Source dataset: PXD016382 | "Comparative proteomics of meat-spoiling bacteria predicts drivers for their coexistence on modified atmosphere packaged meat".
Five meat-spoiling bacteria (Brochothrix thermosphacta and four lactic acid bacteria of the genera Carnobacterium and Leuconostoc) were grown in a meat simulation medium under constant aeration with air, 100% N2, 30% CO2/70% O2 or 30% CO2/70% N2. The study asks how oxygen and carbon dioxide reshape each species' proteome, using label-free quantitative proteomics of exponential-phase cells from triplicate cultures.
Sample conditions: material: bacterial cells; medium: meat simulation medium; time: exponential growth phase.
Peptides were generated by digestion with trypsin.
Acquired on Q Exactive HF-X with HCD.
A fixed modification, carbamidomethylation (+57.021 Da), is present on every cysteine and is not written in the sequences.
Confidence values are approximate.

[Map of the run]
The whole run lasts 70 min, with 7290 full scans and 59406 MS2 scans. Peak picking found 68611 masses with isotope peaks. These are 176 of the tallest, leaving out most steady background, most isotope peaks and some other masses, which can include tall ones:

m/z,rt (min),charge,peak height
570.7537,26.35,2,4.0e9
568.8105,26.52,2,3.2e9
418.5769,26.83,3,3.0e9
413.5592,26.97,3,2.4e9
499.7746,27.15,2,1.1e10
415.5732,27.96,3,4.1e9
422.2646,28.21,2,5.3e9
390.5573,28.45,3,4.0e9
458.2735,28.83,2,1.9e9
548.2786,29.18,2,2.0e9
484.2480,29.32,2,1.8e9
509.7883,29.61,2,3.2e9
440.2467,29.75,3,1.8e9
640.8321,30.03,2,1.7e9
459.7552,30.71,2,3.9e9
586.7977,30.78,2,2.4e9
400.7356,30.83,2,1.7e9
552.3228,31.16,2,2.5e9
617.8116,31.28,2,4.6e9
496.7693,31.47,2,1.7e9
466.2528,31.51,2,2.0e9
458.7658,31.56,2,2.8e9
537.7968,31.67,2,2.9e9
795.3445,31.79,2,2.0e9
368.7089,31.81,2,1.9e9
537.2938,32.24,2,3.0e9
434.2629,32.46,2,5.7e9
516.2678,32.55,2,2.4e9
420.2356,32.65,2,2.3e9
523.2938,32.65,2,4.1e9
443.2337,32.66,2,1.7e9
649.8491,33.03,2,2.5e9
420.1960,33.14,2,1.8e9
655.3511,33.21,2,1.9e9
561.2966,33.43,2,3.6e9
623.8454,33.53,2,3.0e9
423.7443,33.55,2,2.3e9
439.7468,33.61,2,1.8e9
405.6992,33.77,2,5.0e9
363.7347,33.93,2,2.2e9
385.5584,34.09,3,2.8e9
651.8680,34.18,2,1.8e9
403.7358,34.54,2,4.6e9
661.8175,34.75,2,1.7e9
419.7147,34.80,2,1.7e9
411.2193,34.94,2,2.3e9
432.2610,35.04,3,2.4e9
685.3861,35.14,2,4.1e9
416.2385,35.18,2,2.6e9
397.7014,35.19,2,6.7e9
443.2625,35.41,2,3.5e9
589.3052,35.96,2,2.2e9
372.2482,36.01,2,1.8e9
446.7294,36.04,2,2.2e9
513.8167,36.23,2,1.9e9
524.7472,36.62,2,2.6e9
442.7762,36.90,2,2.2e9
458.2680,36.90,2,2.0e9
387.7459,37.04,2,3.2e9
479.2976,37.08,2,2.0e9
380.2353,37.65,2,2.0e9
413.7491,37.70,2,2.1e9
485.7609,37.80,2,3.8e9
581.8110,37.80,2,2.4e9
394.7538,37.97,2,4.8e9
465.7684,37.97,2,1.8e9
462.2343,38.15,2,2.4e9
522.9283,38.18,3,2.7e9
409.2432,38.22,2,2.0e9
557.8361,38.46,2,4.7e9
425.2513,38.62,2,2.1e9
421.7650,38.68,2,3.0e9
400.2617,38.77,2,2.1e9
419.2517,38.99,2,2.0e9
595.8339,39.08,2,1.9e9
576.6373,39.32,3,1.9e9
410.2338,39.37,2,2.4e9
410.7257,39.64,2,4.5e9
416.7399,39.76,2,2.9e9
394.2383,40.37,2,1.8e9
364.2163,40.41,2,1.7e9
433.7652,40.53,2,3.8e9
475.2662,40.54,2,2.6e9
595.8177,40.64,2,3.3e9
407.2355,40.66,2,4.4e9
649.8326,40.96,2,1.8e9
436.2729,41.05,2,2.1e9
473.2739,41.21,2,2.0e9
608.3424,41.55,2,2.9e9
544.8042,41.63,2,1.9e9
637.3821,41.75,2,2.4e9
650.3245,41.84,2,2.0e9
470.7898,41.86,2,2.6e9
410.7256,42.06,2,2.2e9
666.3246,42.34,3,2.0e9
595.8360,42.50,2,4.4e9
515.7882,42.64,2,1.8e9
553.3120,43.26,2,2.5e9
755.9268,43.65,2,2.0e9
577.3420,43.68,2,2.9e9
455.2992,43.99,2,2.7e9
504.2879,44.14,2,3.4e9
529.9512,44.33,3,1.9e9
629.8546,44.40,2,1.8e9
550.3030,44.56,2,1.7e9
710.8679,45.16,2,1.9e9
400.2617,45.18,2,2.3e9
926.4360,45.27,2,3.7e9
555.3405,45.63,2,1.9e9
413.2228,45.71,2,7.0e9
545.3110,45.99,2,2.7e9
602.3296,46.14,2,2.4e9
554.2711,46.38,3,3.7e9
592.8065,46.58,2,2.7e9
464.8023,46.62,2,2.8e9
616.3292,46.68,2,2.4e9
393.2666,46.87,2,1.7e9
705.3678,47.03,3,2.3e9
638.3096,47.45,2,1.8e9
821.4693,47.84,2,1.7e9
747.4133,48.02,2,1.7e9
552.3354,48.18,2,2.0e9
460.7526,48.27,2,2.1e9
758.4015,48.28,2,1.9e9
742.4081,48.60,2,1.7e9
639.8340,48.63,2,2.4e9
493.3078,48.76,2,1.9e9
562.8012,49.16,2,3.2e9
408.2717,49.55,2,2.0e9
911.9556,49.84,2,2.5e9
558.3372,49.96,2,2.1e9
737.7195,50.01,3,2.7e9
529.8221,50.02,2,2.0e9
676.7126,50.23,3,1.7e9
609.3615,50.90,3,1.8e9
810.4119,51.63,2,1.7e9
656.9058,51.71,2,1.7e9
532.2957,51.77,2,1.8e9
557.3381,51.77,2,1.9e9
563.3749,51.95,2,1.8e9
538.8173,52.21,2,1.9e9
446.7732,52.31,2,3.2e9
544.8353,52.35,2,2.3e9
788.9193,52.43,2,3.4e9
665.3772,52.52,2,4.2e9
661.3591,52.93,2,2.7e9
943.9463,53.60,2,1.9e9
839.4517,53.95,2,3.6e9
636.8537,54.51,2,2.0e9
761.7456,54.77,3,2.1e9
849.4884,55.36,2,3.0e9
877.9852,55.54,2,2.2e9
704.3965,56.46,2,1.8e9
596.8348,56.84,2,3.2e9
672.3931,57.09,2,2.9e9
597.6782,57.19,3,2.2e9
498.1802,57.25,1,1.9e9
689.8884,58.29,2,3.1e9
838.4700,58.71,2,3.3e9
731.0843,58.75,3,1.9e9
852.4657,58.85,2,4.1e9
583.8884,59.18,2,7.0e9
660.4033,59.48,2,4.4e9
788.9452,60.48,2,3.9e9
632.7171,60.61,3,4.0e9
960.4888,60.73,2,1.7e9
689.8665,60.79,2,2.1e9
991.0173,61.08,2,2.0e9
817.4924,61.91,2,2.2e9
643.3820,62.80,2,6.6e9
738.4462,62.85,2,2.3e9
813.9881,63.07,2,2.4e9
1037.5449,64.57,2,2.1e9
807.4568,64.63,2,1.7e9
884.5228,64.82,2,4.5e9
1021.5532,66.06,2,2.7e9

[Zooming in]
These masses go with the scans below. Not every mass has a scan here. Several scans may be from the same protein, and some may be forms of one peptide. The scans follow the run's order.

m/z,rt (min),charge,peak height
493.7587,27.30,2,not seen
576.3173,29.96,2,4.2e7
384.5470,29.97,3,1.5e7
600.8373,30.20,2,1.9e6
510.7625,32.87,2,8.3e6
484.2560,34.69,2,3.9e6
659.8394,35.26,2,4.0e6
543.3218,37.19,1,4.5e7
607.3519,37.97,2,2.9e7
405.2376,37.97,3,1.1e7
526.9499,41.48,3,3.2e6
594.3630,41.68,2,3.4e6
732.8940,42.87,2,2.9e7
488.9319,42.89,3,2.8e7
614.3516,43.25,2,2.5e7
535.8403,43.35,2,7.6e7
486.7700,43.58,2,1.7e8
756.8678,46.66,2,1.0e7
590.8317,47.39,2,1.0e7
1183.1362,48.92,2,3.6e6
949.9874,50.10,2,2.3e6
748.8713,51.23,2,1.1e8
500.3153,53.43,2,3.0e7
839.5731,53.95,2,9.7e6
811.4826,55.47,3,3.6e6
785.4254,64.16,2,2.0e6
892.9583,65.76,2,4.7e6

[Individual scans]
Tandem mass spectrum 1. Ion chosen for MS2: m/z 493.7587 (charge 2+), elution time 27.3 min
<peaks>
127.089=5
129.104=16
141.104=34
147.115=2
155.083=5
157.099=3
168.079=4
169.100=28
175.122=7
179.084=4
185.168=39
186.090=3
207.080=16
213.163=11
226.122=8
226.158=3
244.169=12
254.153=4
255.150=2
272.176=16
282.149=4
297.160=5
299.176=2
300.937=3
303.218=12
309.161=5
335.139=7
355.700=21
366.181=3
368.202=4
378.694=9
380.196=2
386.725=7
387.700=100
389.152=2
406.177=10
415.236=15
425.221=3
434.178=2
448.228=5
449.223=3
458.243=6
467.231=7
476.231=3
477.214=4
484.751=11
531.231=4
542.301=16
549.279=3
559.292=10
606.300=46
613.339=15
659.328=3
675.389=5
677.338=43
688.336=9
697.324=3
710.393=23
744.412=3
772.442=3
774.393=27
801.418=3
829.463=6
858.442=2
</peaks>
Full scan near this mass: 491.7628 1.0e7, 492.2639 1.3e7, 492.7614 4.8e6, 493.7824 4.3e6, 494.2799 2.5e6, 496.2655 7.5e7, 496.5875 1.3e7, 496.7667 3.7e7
Candidate peptides:
- QGIETGEPR	very likely
Protein: 4-hydroxy-tetrahydrodipicolinate synthase (dapA, A0A2X0RXX7)
Ions assigned: 168.079 [b2-18]; 175.122 [y1]; 186.090 [b2]; 255.150 [y2-17]; 272.176 [y2]; 282.149 [b3-17]; 299.176 [b3]; 458.243 [y4]; 484.751 [p-18^2]; 559.292 [y5]; 688.336 [y6]; 697.324 [b7-18]; 801.418 [y7]; 858.442 [y8]

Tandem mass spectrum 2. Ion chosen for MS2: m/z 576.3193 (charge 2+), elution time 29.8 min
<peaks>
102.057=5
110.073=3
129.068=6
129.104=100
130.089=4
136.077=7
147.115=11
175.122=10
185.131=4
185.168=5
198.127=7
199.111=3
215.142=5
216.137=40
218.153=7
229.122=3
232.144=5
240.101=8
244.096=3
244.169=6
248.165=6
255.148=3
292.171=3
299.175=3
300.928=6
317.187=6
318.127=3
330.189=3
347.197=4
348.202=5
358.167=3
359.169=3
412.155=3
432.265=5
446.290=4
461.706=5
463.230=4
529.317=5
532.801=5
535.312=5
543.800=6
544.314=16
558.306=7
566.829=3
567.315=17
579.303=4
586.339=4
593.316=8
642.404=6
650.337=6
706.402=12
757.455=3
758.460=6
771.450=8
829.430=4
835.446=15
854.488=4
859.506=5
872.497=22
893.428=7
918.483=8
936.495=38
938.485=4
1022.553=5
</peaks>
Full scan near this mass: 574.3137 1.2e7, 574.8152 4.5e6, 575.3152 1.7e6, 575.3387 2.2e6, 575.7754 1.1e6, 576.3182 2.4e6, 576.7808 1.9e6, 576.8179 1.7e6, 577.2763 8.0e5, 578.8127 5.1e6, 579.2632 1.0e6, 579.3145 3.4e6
Candidate peptides:
- SKTEIM[+15.9949]SALR	near certain
Protein: 2,3,4,5-tetrahydropyridine-2,6-dicarboxylate N-acetyltransferase (dapD, A0A1D2KYQ9)
Ions assigned: 102.057 [immonium E]; 175.122 [y1]; 198.127 [b2-18]; 199.111 [b2-17]; 216.137 [b2]; 299.175 [b3-18]; 317.187 [b3]; 529.317 [y5-64]; 532.801 [y9^2]; 544.314 [p-64^2]; 567.315 [p-18^2]; 593.316 [y5]; 642.404 [y6-64]; 706.402 [y6]; 771.450 [y7-64]; 835.446 [y7]; 872.497 [y8-64]; 918.483 [y8-18]; 936.495 [y8]

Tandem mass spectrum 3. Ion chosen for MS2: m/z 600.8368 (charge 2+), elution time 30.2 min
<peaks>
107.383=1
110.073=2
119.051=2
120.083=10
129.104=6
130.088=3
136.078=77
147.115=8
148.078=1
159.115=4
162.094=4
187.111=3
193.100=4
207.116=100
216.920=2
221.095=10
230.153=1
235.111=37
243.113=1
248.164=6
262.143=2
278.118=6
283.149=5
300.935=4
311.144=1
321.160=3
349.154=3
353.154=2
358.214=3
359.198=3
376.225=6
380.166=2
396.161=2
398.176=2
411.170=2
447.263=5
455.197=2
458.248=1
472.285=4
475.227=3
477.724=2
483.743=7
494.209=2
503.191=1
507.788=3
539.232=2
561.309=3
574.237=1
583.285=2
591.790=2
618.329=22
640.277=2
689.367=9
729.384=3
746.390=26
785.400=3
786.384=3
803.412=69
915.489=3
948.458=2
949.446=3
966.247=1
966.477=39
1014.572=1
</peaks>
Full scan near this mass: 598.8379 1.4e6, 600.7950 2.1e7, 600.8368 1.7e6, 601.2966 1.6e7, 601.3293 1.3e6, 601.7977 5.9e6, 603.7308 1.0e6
Candidate peptides:
- SVVAEKDPIDK	very likely
Protein: SpaA-like prealbumin fold domain-containing protein (CNY62_07365, A0A291BY77)
Ions assigned: 129.104 [y1-18]; 130.088 [y1-17]; 147.115 [y1]; 159.115 [a2]; 187.111 [b2]; 262.143 [y2]; 358.214 [y6^2]; 458.248 [y8^2]; 472.285 [y4]; 507.788 [y9^2]; 729.384 [b7]; 915.489 [y8]; 1014.572 [y9]
Another precursor seems to contribute: SFYGGAGNAQTK (2+, m/z 600.80): 235.111 [b2]; 248.164 [y2]; 376.225 [y3]; 398.176 [b3]; 447.263 [y4]; 455.197 [b4]; 561.309 [y5]; 618.329 [y6]; 640.277 [b7]; 689.367 [y7]; 746.390 [y8]; 803.412 [y9]; 966.477 [y10]

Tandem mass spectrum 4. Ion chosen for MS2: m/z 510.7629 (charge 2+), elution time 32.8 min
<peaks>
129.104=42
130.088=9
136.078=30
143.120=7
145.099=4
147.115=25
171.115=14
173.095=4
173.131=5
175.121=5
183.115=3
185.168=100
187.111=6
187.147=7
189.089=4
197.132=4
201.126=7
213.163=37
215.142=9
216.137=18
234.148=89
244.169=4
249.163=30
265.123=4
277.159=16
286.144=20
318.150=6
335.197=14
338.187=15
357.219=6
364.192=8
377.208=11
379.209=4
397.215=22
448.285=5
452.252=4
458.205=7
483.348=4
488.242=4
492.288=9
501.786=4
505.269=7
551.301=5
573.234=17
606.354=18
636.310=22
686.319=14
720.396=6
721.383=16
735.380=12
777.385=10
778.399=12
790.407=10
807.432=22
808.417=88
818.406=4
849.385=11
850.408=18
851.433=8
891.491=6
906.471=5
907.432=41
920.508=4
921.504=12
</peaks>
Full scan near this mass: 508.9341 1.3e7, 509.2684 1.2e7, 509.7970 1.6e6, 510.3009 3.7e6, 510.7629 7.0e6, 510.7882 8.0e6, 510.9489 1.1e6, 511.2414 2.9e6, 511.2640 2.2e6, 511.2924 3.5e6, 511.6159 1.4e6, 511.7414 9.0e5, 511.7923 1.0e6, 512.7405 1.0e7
Candidate peptides:
- LGDVMQTEK	near certain
Protein: Putative transcriptional regulator (BTBSAS_20008, A0A1D2KS64)
Ions assigned: 129.104 [y1-18]; 130.088 [y1-17]; 143.120 [a2]; 147.115 [y1]; 171.115 [b2]; 286.144 [b3]; 377.208 [y3]; 488.242 [y4-17]; 505.269 [y4]; 636.310 [y5]; 735.380 [y6]; 850.408 [y7]; 907.432 [y8]

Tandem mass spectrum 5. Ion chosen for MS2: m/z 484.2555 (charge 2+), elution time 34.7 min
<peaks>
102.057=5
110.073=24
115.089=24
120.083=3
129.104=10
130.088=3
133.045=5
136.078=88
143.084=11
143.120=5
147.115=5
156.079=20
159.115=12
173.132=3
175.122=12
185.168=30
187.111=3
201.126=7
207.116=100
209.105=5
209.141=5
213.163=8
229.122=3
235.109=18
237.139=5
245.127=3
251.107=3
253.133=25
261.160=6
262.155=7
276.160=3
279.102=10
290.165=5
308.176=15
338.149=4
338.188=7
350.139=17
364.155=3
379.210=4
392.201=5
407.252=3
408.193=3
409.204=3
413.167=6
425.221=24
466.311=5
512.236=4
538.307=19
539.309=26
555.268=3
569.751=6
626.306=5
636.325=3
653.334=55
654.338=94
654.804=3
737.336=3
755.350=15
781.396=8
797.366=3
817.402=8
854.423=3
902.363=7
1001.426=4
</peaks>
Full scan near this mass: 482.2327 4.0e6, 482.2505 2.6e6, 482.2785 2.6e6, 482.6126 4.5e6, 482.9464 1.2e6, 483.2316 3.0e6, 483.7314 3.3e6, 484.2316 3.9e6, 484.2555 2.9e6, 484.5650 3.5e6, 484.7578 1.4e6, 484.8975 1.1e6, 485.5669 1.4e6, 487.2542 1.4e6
Candidate peptides:
- LVEAYMNK	near certain
Protein: Putative transcriptional regulator (BTBSAS_20008, A0A1D2KS64)
Ions assigned: 102.057 [immonium E]; 129.104 [y1-18]; 130.088 [y1-17]; 136.078 [immonium Y]; 147.115 [y1]; 185.168 [a2]; 213.163 [b2]; 261.160 [y2]; 364.155 [int. EAY]; 392.201 [y3]; 555.268 [y4]; 626.306 [y5]; 737.336 [y6-18]; 755.350 [y6]; 854.423 [y7]

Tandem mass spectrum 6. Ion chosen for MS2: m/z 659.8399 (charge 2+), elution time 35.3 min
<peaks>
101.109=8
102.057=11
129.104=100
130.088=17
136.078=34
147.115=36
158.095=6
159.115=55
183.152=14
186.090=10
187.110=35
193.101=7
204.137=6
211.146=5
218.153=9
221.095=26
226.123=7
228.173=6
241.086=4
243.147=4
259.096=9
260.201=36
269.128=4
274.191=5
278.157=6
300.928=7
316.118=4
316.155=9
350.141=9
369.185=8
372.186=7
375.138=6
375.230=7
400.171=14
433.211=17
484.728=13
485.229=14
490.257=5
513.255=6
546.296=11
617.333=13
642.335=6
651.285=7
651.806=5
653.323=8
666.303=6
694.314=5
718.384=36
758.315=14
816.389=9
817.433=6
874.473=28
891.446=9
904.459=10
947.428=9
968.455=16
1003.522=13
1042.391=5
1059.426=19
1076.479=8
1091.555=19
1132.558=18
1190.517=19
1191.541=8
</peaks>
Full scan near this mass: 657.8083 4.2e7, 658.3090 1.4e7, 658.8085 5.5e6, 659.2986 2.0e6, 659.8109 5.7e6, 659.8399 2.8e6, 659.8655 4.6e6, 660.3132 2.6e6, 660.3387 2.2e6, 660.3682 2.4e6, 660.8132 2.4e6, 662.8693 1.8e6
Candidate peptides:
- SVEEGVTAINDGK	near certain
Protein: Putative transcriptional regulator (BTBSAS_20008, A0A1D2KS64)
Ions assigned: 101.109 [immonium K]; 102.057 [immonium E]; 129.104 [y1-18]; 130.088 [y1-17]; 147.115 [y1]; 159.115 [a2]; 187.110 [b2]; 204.137 [y2]; 316.118 [int. EEG]; 316.155 [b3]; 433.211 [y4]; 546.296 [y5]; 617.333 [y6]; 718.384 [y7]; 874.473 [y9]; 1003.522 [y10]; 1132.558 [y11]
Another precursor seems to contribute: KNEMYYDDIK (2+, m/z 659.81): 243.147 [b2]; 260.201 [y2]; 375.230 [y3]; 490.257 [y4]; 653.323 [y5]; 666.303 [b5]; 816.389 [y6]; 947.428 [y7]; 1059.426 [b8]; 1076.479 [y8]; 1190.517 [y9]

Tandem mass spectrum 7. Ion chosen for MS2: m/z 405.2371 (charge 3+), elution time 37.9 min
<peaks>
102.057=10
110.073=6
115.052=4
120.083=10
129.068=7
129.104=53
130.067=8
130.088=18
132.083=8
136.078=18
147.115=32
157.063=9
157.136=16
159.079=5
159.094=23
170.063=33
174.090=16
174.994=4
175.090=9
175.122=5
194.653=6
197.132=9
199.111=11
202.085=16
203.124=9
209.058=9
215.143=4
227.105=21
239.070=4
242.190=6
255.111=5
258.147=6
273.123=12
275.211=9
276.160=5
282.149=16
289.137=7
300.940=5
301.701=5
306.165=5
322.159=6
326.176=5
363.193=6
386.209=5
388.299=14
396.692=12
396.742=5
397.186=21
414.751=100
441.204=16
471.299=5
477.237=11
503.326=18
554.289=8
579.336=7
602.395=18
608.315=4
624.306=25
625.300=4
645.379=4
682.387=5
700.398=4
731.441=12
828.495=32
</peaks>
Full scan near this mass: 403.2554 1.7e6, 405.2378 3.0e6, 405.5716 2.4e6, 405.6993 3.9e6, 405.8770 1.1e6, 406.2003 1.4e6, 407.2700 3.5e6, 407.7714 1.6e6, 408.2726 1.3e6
Candidate peptides:
- NSAIPEVDLKK	near certain
Protein: 2,3,4,5-tetrahydropyridine-2,6-dicarboxylate N-acetyltransferase (dapD, A0A1D2KYQ9)
Ions assigned: 102.057 [immonium E]; 129.104 [y1-18]; 130.088 [y1-17]; 147.115 [y1]; 174.090 [a2]; 194.653 [y3^2]; 202.085 [b2]; 255.111 [b3-18]; 273.123 [b3]; 275.211 [y2]; 301.701 [y5^2]; 326.176 [int. PEV]; 386.209 [b4]; 388.299 [y3]; 414.751 [y7^2]; 441.204 [int. PEVD]; 471.299 [y8^2]; 503.326 [y4]; 554.289 [int. PEVDL]; 602.395 [y5]; 682.387 [int. PEVDLK]; 731.441 [y6]; 828.495 [y7]

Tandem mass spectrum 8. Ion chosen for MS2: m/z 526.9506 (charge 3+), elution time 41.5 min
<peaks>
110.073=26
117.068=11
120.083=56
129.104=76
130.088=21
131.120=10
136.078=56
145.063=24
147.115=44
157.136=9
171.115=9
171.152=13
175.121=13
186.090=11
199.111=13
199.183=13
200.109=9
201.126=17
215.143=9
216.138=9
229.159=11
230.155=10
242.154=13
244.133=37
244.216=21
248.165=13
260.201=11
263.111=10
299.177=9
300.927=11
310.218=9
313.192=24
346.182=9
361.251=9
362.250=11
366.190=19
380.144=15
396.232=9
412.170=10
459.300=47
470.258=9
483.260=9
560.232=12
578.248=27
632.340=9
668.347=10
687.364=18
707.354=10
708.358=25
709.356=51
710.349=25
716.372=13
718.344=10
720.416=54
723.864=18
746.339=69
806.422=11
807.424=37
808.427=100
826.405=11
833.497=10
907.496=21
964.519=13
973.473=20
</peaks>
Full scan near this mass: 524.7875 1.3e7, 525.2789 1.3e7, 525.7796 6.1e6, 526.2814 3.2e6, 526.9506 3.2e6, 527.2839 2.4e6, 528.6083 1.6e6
Candidate peptides:
- [-17.0265]-QMHPTPALGGFPSKK	near certain
Protein: isochorismate synthase (CNY62_10545, A0A291BZK2)
Ions assigned: 110.073 [immonium H]; 120.083 [immonium F]; 129.104 [y1-18]; 130.088 [y1-17]; 147.115 [y1]; 230.155 [y4^2]; 242.154 [int. ALG]; 299.177 [int. ALGG]; 313.192 [int. PSK]; 362.250 [y3]; 380.144 [b3]; 396.232 [int. PALGG]; 459.300 [y4]; 560.232 [b5-18]; 578.248 [b5]; 708.358 [b14-17^2]; 718.344 [a7]; 720.416 [y7]; 746.339 [b7]; 833.497 [y8]; 973.473 [b10]

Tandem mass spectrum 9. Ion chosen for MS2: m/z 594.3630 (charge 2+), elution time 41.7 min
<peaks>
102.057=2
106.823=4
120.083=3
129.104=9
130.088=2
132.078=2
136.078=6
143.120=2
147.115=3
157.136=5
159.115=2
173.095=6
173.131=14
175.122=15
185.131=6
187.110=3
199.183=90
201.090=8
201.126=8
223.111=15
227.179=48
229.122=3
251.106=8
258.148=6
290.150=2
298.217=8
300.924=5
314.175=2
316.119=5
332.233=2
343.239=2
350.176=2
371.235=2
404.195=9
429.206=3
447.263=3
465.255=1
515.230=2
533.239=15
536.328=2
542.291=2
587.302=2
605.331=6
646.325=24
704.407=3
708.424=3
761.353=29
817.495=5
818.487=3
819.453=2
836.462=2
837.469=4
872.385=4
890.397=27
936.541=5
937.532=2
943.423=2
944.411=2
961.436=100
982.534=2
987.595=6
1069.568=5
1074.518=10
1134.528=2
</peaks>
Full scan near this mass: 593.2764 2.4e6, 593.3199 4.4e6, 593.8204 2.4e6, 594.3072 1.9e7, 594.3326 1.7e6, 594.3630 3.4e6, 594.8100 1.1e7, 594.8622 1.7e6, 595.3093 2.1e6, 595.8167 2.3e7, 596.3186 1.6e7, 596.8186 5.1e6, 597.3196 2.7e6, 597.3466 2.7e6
Candidate peptides:
- TVGIIVTAGTQK	very likely
Protein: NAD(P)H-dependent oxidoreductase (CNY62_03460, A0A1D2L2L5)
Ions assigned: 129.104 [y1-18]; 130.088 [y1-17]; 147.115 [y1]; 173.131 [a2]; 201.126 [b2]; 258.148 [b3]; 343.239 [a4]; 371.235 [b4]; 605.331 [y6]; 704.407 [y7]; 817.495 [y8]; 987.595 [y10]
Another precursor seems to contribute: LLAEDLENDR (2+, m/z 594.31): 175.122 [y1]; 227.179 [b2]; 290.150 [y2]; 298.217 [b3]; 404.195 [y3]; 533.239 [y4]; 542.291 [b5]; 646.325 [y5]; 761.353 [y6]; 890.397 [y7]; 961.436 [y8]; 1074.518 [y9]

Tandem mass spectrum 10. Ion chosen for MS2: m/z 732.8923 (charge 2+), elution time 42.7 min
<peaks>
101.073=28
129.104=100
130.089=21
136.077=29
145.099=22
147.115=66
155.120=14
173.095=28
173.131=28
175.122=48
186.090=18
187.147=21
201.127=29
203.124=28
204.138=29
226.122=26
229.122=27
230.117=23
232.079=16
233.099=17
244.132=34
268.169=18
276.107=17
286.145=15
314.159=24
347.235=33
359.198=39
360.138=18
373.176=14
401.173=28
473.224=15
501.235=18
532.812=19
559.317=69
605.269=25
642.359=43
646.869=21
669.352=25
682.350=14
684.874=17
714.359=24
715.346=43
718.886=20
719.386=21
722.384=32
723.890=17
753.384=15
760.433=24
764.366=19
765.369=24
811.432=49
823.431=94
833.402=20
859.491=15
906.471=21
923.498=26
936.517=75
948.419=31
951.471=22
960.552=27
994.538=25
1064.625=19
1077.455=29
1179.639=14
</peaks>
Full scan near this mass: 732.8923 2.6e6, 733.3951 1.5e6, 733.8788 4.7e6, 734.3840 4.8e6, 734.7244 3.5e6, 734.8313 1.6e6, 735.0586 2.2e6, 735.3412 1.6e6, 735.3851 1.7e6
Candidate peptides:
- GDLDKITYPDSIK	near certain
Protein: 2,3,4,5-tetrahydropyridine-2,6-dicarboxylate N-acetyltransferase (dapD, A0A1D2KYQ9)
Ions assigned: 129.104 [y1-18]; 130.089 [y1-17]; 136.077 [immonium Y]; 147.115 [y1]; 286.145 [b3]; 347.235 [y3]; 373.176 [a4]; 401.173 [b4]; 532.812 [y9^2]; 559.317 [y5]; 642.359 [b6]; 646.869 [y11^2]; 722.384 [y6]; 723.890 [p-18^2]; 823.431 [y7]; 906.471 [b8]; 936.517 [y8]; 1064.625 [y9]; 1179.639 [y10]
Another precursor seems to contribute: ACQLAVAAGTDYVK (2+, m/z 733.88): 232.079 [b2]; 360.138 [b3]; 473.224 [b4]; 682.350 [y6]; 753.384 [y7]; 923.498 [y9]; 994.538 [y10]

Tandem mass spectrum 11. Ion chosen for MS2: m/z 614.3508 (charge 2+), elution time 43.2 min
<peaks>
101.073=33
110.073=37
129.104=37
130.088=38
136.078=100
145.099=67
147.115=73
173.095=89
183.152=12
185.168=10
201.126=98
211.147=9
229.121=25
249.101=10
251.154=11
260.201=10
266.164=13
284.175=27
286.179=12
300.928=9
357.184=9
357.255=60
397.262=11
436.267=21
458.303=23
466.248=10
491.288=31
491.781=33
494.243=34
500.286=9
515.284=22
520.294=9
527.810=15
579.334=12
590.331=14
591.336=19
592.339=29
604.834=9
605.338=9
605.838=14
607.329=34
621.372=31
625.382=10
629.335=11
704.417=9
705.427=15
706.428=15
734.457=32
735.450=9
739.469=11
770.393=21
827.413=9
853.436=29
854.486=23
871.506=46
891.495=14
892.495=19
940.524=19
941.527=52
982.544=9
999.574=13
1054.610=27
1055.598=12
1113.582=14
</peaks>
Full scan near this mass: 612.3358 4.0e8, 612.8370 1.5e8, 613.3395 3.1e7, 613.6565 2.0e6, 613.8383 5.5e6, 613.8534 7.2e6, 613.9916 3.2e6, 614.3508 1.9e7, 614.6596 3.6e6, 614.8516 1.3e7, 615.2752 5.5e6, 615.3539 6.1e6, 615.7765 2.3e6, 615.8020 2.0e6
Candidate peptides:
- DIQHLYTPIK	near certain
Protein: isochorismate synthase (CNY62_10545, A0A291BZK2)
Ions assigned: 101.073 [immonium Q]; 110.073 [immonium H]; 129.104 [y1-18]; 130.088 [y1-17]; 136.078 [immonium Y]; 147.115 [y1]; 183.152 [int. PI-28]; 201.126 [a2]; 211.147 [int. PI]; 229.121 [b2]; 251.154 [int. HL]; 260.201 [y2]; 357.184 [b3]; 357.255 [y3]; 436.267 [y7^2]; 458.303 [y4]; 466.248 [a4]; 491.288 [y8-18^2]; 491.781 [y8-17^2]; 494.243 [b4]; 500.286 [y8^2]; 579.334 [a5]; 605.338 [p-18^2]; 605.838 [p-17^2]; 607.329 [b5]; 621.372 [y5]; 734.457 [y6]; 770.393 [b6]; 853.436 [b7-18]; 854.486 [y7-17]; 871.506 [y7]; 982.544 [y8-17]; 999.574 [y8]

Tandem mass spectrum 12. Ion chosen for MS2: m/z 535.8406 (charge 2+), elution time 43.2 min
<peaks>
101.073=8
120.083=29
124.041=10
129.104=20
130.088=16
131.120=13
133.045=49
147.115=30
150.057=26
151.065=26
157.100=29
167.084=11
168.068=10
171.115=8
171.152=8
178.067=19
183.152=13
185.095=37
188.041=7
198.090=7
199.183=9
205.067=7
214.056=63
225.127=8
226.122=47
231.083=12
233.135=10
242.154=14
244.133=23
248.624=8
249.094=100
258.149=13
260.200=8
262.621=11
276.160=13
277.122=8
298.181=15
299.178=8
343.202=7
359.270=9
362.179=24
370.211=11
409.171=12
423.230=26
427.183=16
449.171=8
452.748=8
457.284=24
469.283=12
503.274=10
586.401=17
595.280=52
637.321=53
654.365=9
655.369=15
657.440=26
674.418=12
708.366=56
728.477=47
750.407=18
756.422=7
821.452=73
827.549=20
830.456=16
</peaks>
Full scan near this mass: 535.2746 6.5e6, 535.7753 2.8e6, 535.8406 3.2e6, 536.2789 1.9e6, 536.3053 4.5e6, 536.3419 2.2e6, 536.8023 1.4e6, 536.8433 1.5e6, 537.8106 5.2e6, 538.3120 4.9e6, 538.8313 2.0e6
Candidate peptides:
- GSVVAAGAVVIK	near certain
Protein: 2,3,4,5-tetrahydropyridine-2,6-dicarboxylate N-acetyltransferase (dapD, A0A1D2KYQ9)
Ions assigned: 129.104 [y1-18]; 130.088 [y1-17]; 147.115 [y1]; 226.122 [b3-18]; 244.133 [b3]; 260.200 [y2]; 343.202 [b4]; 359.270 [y3]; 586.401 [y6]; 657.440 [y7]; 728.477 [y8]; 827.549 [y9]
Another precursor seems to contribute: TM[+15.9949]IIGDFEK (2+, m/z 535.27): 249.094 [b2]; 276.160 [y2]; 362.179 [b3]; 423.230 [y3]; 595.280 [y5]; 708.366 [y6]; 821.452 [y7]

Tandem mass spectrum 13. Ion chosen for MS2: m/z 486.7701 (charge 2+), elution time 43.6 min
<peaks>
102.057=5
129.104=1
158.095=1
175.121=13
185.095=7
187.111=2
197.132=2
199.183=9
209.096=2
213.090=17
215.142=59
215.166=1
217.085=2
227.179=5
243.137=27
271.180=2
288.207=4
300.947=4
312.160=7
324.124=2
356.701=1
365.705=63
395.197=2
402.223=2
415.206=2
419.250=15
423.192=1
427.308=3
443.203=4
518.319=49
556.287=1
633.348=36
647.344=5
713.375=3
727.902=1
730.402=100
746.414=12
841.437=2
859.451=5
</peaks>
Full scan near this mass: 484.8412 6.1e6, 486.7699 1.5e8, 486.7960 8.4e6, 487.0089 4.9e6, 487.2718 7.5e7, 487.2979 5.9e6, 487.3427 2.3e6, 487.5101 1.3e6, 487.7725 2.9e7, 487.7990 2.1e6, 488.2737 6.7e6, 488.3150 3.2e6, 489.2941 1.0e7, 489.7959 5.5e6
Candidate peptides:
- IEPDVMIR	near certain
Protein: 2,3,4,5-tetrahydropyridine-2,6-dicarboxylate N-acetyltransferase (dapD, A0A1D2KYQ9)
Ions assigned: 102.057 [immonium E]; 158.095 [y1-17]; 175.121 [y1]; 185.095 [int. PD-28]; 213.090 [int. PD]; 215.142 [a2]; 243.137 [b2]; 271.180 [y2-17]; 288.207 [y2]; 312.160 [int. PDV]; 356.701 [y6-18^2]; 365.705 [y6^2]; 402.223 [y3-17]; 419.250 [y3]; 443.203 [int. PDVM]; 518.319 [y4]; 556.287 [int. PDVMI]; 633.348 [y5]; 713.375 [y6-17]; 730.402 [y6]; 841.437 [y7-18]; 859.451 [y7]

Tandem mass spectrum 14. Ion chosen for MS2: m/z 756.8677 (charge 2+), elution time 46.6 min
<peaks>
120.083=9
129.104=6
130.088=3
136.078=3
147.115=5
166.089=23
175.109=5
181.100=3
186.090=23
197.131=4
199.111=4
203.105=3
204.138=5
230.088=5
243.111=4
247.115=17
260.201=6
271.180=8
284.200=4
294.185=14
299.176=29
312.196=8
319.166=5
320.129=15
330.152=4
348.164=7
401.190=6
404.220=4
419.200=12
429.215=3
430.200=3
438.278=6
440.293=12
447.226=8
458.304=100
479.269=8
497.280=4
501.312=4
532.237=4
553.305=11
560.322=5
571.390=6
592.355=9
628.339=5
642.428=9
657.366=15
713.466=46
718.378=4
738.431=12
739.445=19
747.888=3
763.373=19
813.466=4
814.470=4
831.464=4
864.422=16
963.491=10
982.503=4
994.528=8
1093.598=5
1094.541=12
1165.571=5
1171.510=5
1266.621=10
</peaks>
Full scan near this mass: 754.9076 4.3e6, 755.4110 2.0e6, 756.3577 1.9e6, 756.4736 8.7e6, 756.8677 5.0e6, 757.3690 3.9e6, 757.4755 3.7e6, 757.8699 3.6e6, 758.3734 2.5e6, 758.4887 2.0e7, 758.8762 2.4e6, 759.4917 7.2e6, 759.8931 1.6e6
Candidate peptides:
- VM[+15.9949]TAMVTPFDAEGK	near certain
Protein: 4-hydroxy-tetrahydrodipicolinate synthase (dapA, A0A2X0RXX7)
Ions assigned: 120.083 [immonium F]; 129.104 [y1-18]; 130.088 [y1-17]; 147.115 [y1]; 204.138 [y2]; 247.115 [b2]; 330.152 [b3-18]; 348.164 [b3]; 401.190 [b4-18]; 404.220 [y4]; 419.200 [b4]; 532.237 [b5-18]; 763.373 [y7]; 864.422 [y8]; 963.491 [y9]; 1094.541 [y10]; 1165.571 [y11]; 1266.621 [y12]
Another precursor seems to contribute: DGFVVYIGRPTCK (2+, m/z 756.40): 320.129 [b3]; 718.378 [y6]; 831.464 [y7]; 994.528 [y8]; 1093.598 [y9]

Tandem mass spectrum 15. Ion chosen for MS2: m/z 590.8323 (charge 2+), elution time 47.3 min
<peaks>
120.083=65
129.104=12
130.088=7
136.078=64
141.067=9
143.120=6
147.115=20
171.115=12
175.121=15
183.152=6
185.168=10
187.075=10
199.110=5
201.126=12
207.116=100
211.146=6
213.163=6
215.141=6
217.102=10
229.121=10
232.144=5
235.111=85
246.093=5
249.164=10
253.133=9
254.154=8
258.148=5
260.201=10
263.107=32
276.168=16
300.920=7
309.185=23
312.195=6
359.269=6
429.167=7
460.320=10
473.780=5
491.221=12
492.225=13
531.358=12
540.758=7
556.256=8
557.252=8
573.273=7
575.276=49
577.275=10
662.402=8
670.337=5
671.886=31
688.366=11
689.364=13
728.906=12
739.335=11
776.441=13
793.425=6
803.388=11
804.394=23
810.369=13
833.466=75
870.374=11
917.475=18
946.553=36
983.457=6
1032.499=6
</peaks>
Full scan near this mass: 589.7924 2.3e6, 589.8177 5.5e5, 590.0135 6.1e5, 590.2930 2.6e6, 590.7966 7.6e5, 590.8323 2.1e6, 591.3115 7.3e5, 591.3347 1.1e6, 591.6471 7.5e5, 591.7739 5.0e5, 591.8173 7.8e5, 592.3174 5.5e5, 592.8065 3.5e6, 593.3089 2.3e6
Candidate peptides:
- AYIGNMATVIK	near certain
Protein: Putative hemin transport system permease protein HrtB (BTBSAS_210012, A0A1D2KDE2)
Ions assigned: 129.104 [y1-18]; 130.088 [y1-17]; 136.078 [immonium Y]; 143.120 [int. IG-28]; 147.115 [y1]; 171.115 [int. IG]; 185.168 [int. VI-28]; 201.126 [int. TV]; 207.116 [a2]; 213.163 [int. VI]; 217.102 [b2-18]; 235.111 [b2]; 246.093 [int. NM]; 260.201 [y2]; 359.269 [y3]; 460.320 [y4]; 473.780 [y9^2]; 531.358 [y5]; 662.402 [y6]; 776.441 [y7]; 833.466 [y8]; 946.553 [y9]
Another precursor seems to contribute: FDIDIPSDEK (2+, m/z 589.79): 263.107 [b2]; 491.221 [b4]; 575.276 [y5]; 688.366 [y6]; 803.388 [y7]

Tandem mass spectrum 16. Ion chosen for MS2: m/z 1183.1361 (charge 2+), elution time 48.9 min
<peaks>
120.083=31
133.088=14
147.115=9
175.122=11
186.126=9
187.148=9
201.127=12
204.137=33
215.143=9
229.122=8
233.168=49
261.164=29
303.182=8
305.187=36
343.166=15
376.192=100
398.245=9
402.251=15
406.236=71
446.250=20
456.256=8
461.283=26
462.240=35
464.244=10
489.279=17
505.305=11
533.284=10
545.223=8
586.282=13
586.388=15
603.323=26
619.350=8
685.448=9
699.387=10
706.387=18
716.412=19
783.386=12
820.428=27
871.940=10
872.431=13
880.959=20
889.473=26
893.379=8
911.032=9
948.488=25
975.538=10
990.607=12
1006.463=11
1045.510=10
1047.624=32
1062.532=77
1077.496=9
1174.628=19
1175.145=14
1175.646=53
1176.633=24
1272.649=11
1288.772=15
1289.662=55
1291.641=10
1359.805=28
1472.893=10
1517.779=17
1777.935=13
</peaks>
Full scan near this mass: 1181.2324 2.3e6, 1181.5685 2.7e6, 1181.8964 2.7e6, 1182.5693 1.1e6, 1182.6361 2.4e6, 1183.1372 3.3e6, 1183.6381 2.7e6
Candidate peptides:
- NVSDEYGQIAIQGPHAVAIVQR	near certain
Protein: Aminomethyltransferase (gcvT, A0A2X0S375)
Ions assigned: 175.122 [y1]; 186.126 [a2]; 303.182 [y2]; 402.251 [y3]; 545.223 [b5]; 685.448 [y6]; 893.379 [b8]; 911.032 [y17^2]; 975.538 [y18^2]; 990.607 [y9]; 1006.463 [b9]; 1047.624 [y10]; 1077.496 [b10]; 1174.628 [p-17^2]; 1288.772 [y12]; 1359.805 [y13]; 1472.893 [y14]

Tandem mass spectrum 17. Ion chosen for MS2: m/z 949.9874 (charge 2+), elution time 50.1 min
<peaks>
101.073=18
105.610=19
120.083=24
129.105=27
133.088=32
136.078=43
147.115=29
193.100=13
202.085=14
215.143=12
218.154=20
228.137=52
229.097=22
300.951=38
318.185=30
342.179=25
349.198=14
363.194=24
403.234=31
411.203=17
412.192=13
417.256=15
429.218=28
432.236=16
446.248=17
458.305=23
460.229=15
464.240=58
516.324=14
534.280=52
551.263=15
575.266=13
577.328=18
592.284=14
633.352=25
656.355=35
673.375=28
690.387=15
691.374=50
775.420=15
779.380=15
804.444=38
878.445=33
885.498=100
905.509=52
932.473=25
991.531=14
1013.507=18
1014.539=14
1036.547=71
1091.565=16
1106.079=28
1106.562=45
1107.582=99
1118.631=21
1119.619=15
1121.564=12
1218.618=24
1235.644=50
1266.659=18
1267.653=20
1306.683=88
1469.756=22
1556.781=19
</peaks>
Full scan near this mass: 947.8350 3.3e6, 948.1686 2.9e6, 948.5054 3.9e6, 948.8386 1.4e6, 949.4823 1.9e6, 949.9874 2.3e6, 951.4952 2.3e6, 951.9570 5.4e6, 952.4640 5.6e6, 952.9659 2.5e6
Candidate peptides:
- LNNSYAQAMTLNITSEK at M+1	near certain
Protein: isochorismate synthase (CNY62_10545, A0A291BZK2)
Ions assigned: 101.073 [immonium Q]; 129.105 [y1-18]; 136.078 [immonium Y]; 147.115 [y1]; 202.085 [int. NS]; 215.143 [int. TL]; 228.137 [b2]; 229.097 [int. NN]; 342.179 [b3]; 363.194 [y3]; 411.203 [b4-18]; 412.192 [b4-17]; 429.218 [b4]; 460.229 [int. MTLN]; 464.240 [y4]; 577.328 [y5]; 592.284 [b5]; 691.374 [y6]; 804.444 [y7]; 905.509 [y8]; 1036.547 [y9]; 1107.582 [y10]; 1218.618 [y11-17]; 1235.644 [y11]; 1306.683 [y12]; 1469.756 [y13]; 1556.781 [y14]

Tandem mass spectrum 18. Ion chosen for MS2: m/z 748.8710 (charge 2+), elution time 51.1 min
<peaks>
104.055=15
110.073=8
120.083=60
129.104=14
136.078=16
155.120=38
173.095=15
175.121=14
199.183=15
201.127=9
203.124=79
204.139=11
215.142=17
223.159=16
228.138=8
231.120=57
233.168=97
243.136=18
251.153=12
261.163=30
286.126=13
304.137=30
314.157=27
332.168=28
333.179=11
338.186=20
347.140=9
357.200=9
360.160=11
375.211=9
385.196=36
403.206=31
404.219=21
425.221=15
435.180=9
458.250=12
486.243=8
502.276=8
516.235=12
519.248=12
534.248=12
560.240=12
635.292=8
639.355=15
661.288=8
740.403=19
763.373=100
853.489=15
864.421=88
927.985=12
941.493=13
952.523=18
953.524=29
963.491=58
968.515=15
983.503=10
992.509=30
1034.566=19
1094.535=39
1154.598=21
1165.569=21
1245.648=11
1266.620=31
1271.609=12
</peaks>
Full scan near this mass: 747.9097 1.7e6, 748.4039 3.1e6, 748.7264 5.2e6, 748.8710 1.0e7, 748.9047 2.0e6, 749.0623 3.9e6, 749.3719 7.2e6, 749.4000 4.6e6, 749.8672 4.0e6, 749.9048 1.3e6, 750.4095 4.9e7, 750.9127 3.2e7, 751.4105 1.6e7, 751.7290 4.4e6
Relative to scan 14, the neutral mass is about 15.99 Da lighter. Shared peaks include scan 14's y2, y4, y7, y8, y9, y10, y11 and y12. Shifted by that mass: scan 14's b2 to 231.120, b3 to 332.168, b4 to 403.206.
Candidate peptides:
- VMTAMVTPFDAEGK	near certain
Protein: 4-hydroxy-tetrahydrodipicolinate synthase (dapA, A0A2X0RXX7)
Ions assigned: 104.055 [immonium M]; 120.083 [immonium F]; 129.104 [y1-18]; 173.095 [int. TA]; 201.127 [int. VT]; 203.124 [a2]; 204.139 [y2]; 231.120 [b2]; 286.126 [int. MTA-18]; 304.137 [int. MTA]; 314.157 [b3-18]; 332.168 [b3]; 333.179 [y3]; 360.160 [int. PFD]; 375.211 [a4]; 385.196 [b4-18]; 403.206 [b4]; 404.219 [y4]; 435.180 [int. MTAM]; 516.235 [b5-18]; 519.248 [y5]; 534.248 [b5]; 560.240 [int. PFDAE]; 763.373 [y7]; 864.421 [y8]; 963.491 [y9]; 1094.535 [y10]; 1165.569 [y11]; 1266.620 [y12]

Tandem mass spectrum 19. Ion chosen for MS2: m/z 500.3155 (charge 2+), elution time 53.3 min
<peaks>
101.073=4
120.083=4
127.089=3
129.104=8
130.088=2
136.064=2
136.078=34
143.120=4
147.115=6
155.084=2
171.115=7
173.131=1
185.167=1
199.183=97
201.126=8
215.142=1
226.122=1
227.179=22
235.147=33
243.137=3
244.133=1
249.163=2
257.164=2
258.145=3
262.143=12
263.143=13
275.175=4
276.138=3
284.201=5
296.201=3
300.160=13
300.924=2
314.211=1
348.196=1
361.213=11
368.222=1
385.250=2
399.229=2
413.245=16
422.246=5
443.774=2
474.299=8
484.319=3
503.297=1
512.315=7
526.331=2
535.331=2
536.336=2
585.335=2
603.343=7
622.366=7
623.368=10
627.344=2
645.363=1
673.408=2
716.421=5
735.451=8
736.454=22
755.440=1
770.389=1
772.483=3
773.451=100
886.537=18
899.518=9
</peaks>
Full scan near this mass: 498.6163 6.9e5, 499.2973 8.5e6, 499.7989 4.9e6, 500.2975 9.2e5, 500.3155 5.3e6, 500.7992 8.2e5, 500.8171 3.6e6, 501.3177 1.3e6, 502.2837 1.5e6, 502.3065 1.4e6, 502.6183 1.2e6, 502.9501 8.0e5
Candidate peptides:
- IIGLELVDK	near certain
Protein: Aminomethyltransferase (gcvT, A0A2X0S375)
Ions assigned: 129.104 [y1-18]; 130.088 [y1-17]; 143.120 [int. IG-28]; 147.115 [y1]; 171.115 [int. IG]; 199.183 [a2]; 215.142 [int. LE-28]; 227.179 [b2]; 243.137 [int. LE]; 244.133 [y2-18]; 262.143 [y2]; 284.201 [b3]; 300.160 [int. GLE]; 361.213 [y3]; 413.245 [int. IGLE]; 443.774 [y8^2]; 474.299 [y4]; 526.331 [b5]; 585.335 [y5-18]; 603.343 [y5]; 755.440 [y7-18]; 773.451 [y7]; 886.537 [y8]
Another precursor seems to contribute: VYLSLFQK (2+, m/z 499.30): 263.143 [b2]; 275.175 [y2]; 422.246 [y3]; 535.331 [y4]; 622.366 [y5]; 735.451 [y6]

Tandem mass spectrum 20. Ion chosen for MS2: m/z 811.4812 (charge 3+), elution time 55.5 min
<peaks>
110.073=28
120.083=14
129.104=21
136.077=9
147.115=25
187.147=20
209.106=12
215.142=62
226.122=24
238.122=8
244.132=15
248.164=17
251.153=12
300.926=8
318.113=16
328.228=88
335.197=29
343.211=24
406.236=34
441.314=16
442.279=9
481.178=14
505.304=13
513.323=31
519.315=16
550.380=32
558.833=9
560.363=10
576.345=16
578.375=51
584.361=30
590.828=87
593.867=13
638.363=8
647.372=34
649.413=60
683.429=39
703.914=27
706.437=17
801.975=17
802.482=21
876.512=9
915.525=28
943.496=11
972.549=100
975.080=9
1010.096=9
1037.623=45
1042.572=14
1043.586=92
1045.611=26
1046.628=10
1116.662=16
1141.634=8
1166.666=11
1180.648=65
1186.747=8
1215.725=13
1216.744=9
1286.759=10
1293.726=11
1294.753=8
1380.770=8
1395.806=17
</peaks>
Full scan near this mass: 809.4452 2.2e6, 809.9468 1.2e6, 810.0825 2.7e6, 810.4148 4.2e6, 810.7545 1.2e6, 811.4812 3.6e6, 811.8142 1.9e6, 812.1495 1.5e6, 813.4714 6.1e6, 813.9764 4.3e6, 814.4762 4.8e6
Candidate peptides:
- GSVVAAGAVVIKDVEPGTVVAGIPAR	very likely
Protein: 2,3,4,5-tetrahydropyridine-2,6-dicarboxylate N-acetyltransferase (dapD, A0A1D2KYQ9)
Ions assigned: 226.122 [b3-18]; 244.132 [b3]; 343.211 [y3]; 442.279 [y9^2]; 513.323 [y5]; 519.315 [y11^2]; 584.361 [y6]; 683.429 [y7]; 802.482 [y16-18^2]; 1010.096 [y21^2]; 1037.623 [y11]; 1045.611 [b23^2]; 1166.666 [y12]; 1380.770 [y14]; 1395.806 [b15]

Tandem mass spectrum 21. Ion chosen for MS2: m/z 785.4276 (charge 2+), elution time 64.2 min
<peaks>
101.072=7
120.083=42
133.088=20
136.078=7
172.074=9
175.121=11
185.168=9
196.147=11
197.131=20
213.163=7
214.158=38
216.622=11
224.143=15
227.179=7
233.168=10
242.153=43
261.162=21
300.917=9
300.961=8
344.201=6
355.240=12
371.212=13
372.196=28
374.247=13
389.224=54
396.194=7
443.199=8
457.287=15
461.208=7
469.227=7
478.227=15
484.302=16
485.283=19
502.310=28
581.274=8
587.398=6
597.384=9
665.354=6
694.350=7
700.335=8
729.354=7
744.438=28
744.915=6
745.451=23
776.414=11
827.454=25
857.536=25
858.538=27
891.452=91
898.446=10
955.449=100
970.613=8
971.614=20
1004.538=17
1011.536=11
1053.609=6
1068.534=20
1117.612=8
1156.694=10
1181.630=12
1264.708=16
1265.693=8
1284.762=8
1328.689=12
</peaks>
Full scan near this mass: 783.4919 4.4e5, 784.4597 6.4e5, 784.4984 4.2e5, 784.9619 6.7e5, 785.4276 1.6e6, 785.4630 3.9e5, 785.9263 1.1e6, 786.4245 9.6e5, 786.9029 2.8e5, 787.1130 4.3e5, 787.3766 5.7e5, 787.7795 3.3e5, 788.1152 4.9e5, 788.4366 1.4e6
Candidate peptides:
- QLFLLPELM[+15.9949]FM[+15.9949]R	near certain
Protein: isochorismate synthase (CNY62_10545, A0A291BZK2)
Ions assigned: 101.072 [a1]; 120.083 [immonium F]; 175.121 [y1]; 214.158 [a2]; 224.143 [b2-18]; 227.179 [int. LL]; 233.168 [int. LF-28]; 242.153 [b2]; 261.162 [int. LF]; 371.212 [b3-18]; 372.196 [b3-17]; 374.247 [int. LFL]; 389.224 [b3]; 469.227 [y3]; 478.227 [y7^2]; 484.302 [b4-18]; 485.283 [b4-17]; 502.310 [b4]; 597.384 [b5-18]; 665.354 [y5-64]; 729.354 [y5]; 776.414 [p-18^2]; 891.452 [y7-64]; 955.449 [y7]; 1004.538 [y8-64]; 1068.534 [y8]; 1181.630 [y9]; 1328.689 [y10]

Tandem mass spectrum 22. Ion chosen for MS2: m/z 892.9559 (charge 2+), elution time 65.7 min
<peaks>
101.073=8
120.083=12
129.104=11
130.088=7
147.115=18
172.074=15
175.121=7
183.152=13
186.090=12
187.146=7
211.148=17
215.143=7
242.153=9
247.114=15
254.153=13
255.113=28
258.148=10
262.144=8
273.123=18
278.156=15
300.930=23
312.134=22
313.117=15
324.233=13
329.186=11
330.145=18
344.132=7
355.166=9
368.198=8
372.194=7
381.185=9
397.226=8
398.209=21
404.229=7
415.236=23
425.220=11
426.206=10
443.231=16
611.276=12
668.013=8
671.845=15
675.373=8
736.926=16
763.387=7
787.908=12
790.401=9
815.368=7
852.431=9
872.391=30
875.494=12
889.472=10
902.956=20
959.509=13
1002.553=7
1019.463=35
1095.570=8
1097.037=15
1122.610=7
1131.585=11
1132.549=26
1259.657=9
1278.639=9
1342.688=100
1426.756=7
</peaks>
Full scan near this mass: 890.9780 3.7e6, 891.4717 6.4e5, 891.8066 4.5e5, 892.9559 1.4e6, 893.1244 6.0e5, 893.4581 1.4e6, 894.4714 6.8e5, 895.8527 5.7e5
Candidate peptides:
- ANSGLPLLFGGFSFDDK	near certain
Protein: isochorismate synthase (CNY62_10545, A0A291BZK2)
Ions assigned: 120.083 [immonium F]; 129.104 [y1-18]; 130.088 [y1-17]; 147.115 [y1]; 183.152 [int. LP-28]; 186.090 [b2]; 211.148 [int. LP]; 255.113 [b3-18]; 258.148 [int. SGL]; 262.144 [y2]; 273.123 [b3]; 312.134 [b4-18]; 313.117 [b4-17]; 324.233 [int. LPL]; 330.145 [b4]; 372.194 [int. NSGL]; 415.236 [a5]; 425.220 [b5-18]; 426.206 [b5-17]; 443.231 [b5]; 611.276 [y5]; 671.845 [y12^2]; 815.368 [y7]; 872.391 [y8]; 1019.463 [y9]; 1132.549 [y10]; 1342.688 [y12]

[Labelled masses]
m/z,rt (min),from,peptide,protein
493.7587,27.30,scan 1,QGIETGEPR,dapA
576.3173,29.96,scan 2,SKTEIM[+15.9949]SALR,dapD
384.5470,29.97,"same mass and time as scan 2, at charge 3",SKTEIM[+15.9949]SALR,dapD
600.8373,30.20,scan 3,SVVAEKDPIDK,SpaA-like prealbumin fold domain-containing protein (A0A291BY77)
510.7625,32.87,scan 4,LGDVMQTEK,Putative transcriptional regulator (A0A1D2KS64)
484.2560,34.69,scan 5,LVEAYMNK,Putative transcriptional regulator (A0A1D2KS64)
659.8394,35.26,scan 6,SVEEGVTAINDGK,Putative transcriptional regulator (A0A1D2KS64)
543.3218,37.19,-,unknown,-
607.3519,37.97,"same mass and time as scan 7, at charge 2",NSAIPEVDLKK,dapD
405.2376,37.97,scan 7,NSAIPEVDLKK,dapD
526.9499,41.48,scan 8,[-17.0265]-QMHPTPALGGFPSKK,isochorismate synthase (A0A291BZK2)
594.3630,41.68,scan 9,TVGIIVTAGTQK,NAD(P)H-dependent oxidoreductase (A0A1D2L2L5)
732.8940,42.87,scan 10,GDLDKITYPDSIK,dapD
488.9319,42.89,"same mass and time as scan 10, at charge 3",GDLDKITYPDSIK,dapD
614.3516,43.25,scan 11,DIQHLYTPIK,isochorismate synthase (A0A291BZK2)
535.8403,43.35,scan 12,GSVVAAGAVVIK,dapD
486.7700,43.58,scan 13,IEPDVMIR,dapD
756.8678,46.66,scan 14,VM[+15.9949]TAMVTPFDAEGK,dapA
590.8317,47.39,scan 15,AYIGNMATVIK,Putative hemin transport system permease protein HrtB (A0A1D2KDE2)
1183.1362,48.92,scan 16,NVSDEYGQIAIQGPHAVAIVQR,gcvT
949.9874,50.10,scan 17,LNNSYAQAMTLNITSEK at M+1,isochorismate synthase (A0A291BZK2)
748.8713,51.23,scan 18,VMTAMVTPFDAEGK,dapA
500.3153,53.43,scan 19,IIGLELVDK,gcvT
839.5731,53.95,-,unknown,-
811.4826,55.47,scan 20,GSVVAAGAVVIKDVEPGTVVAGIPAR,dapD
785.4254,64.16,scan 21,QLFLLPELM[+15.9949]FM[+15.9949]R,isochorismate synthase (A0A291BZK2)
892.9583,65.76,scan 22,ANSGLPLLFGGFSFDDK,isochorismate synthase (A0A291BZK2)

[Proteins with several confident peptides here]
- Scans 1, 14 and 18: 2 peptides of 4-hydroxy-tetrahydrodipicolinate synthase (dapA, A0A2X0RXX7). These scans cover residues 6-19 and 260-268 of its 294 residues.
- Scans 2, 7, 10, 12, 13 and 20: 6 peptides of 2,3,4,5-tetrahydropyridine-2,6-dicarboxylate N-acetyltransferase (dapD, A0A1D2KYQ9). These scans cover residues 28-40, 79-89, 94-101, 189-214 and 225-234 of its 236 residues.
- Scans 4, 5 and 6: 3 peptides of Putative transcriptional regulator (BTBSAS_20008, A0A1D2KS64). These scans cover residues 39-47, 79-91 and 108-115 of its 116 residues.
- Scans 8, 11, 17, 21 and 22: 5 peptides of isochorismate synthase (CNY62_10545, A0A291BZK2). These scans cover residues 121-137, 151-162, 188-204, 366-375 and 390-404 of its 491 residues.
- Scans 16 and 19: 2 peptides of Aminomethyltransferase (gcvT, A0A2X0S375). These scans cover residues 139-160 and 285-293 of its 363 residues.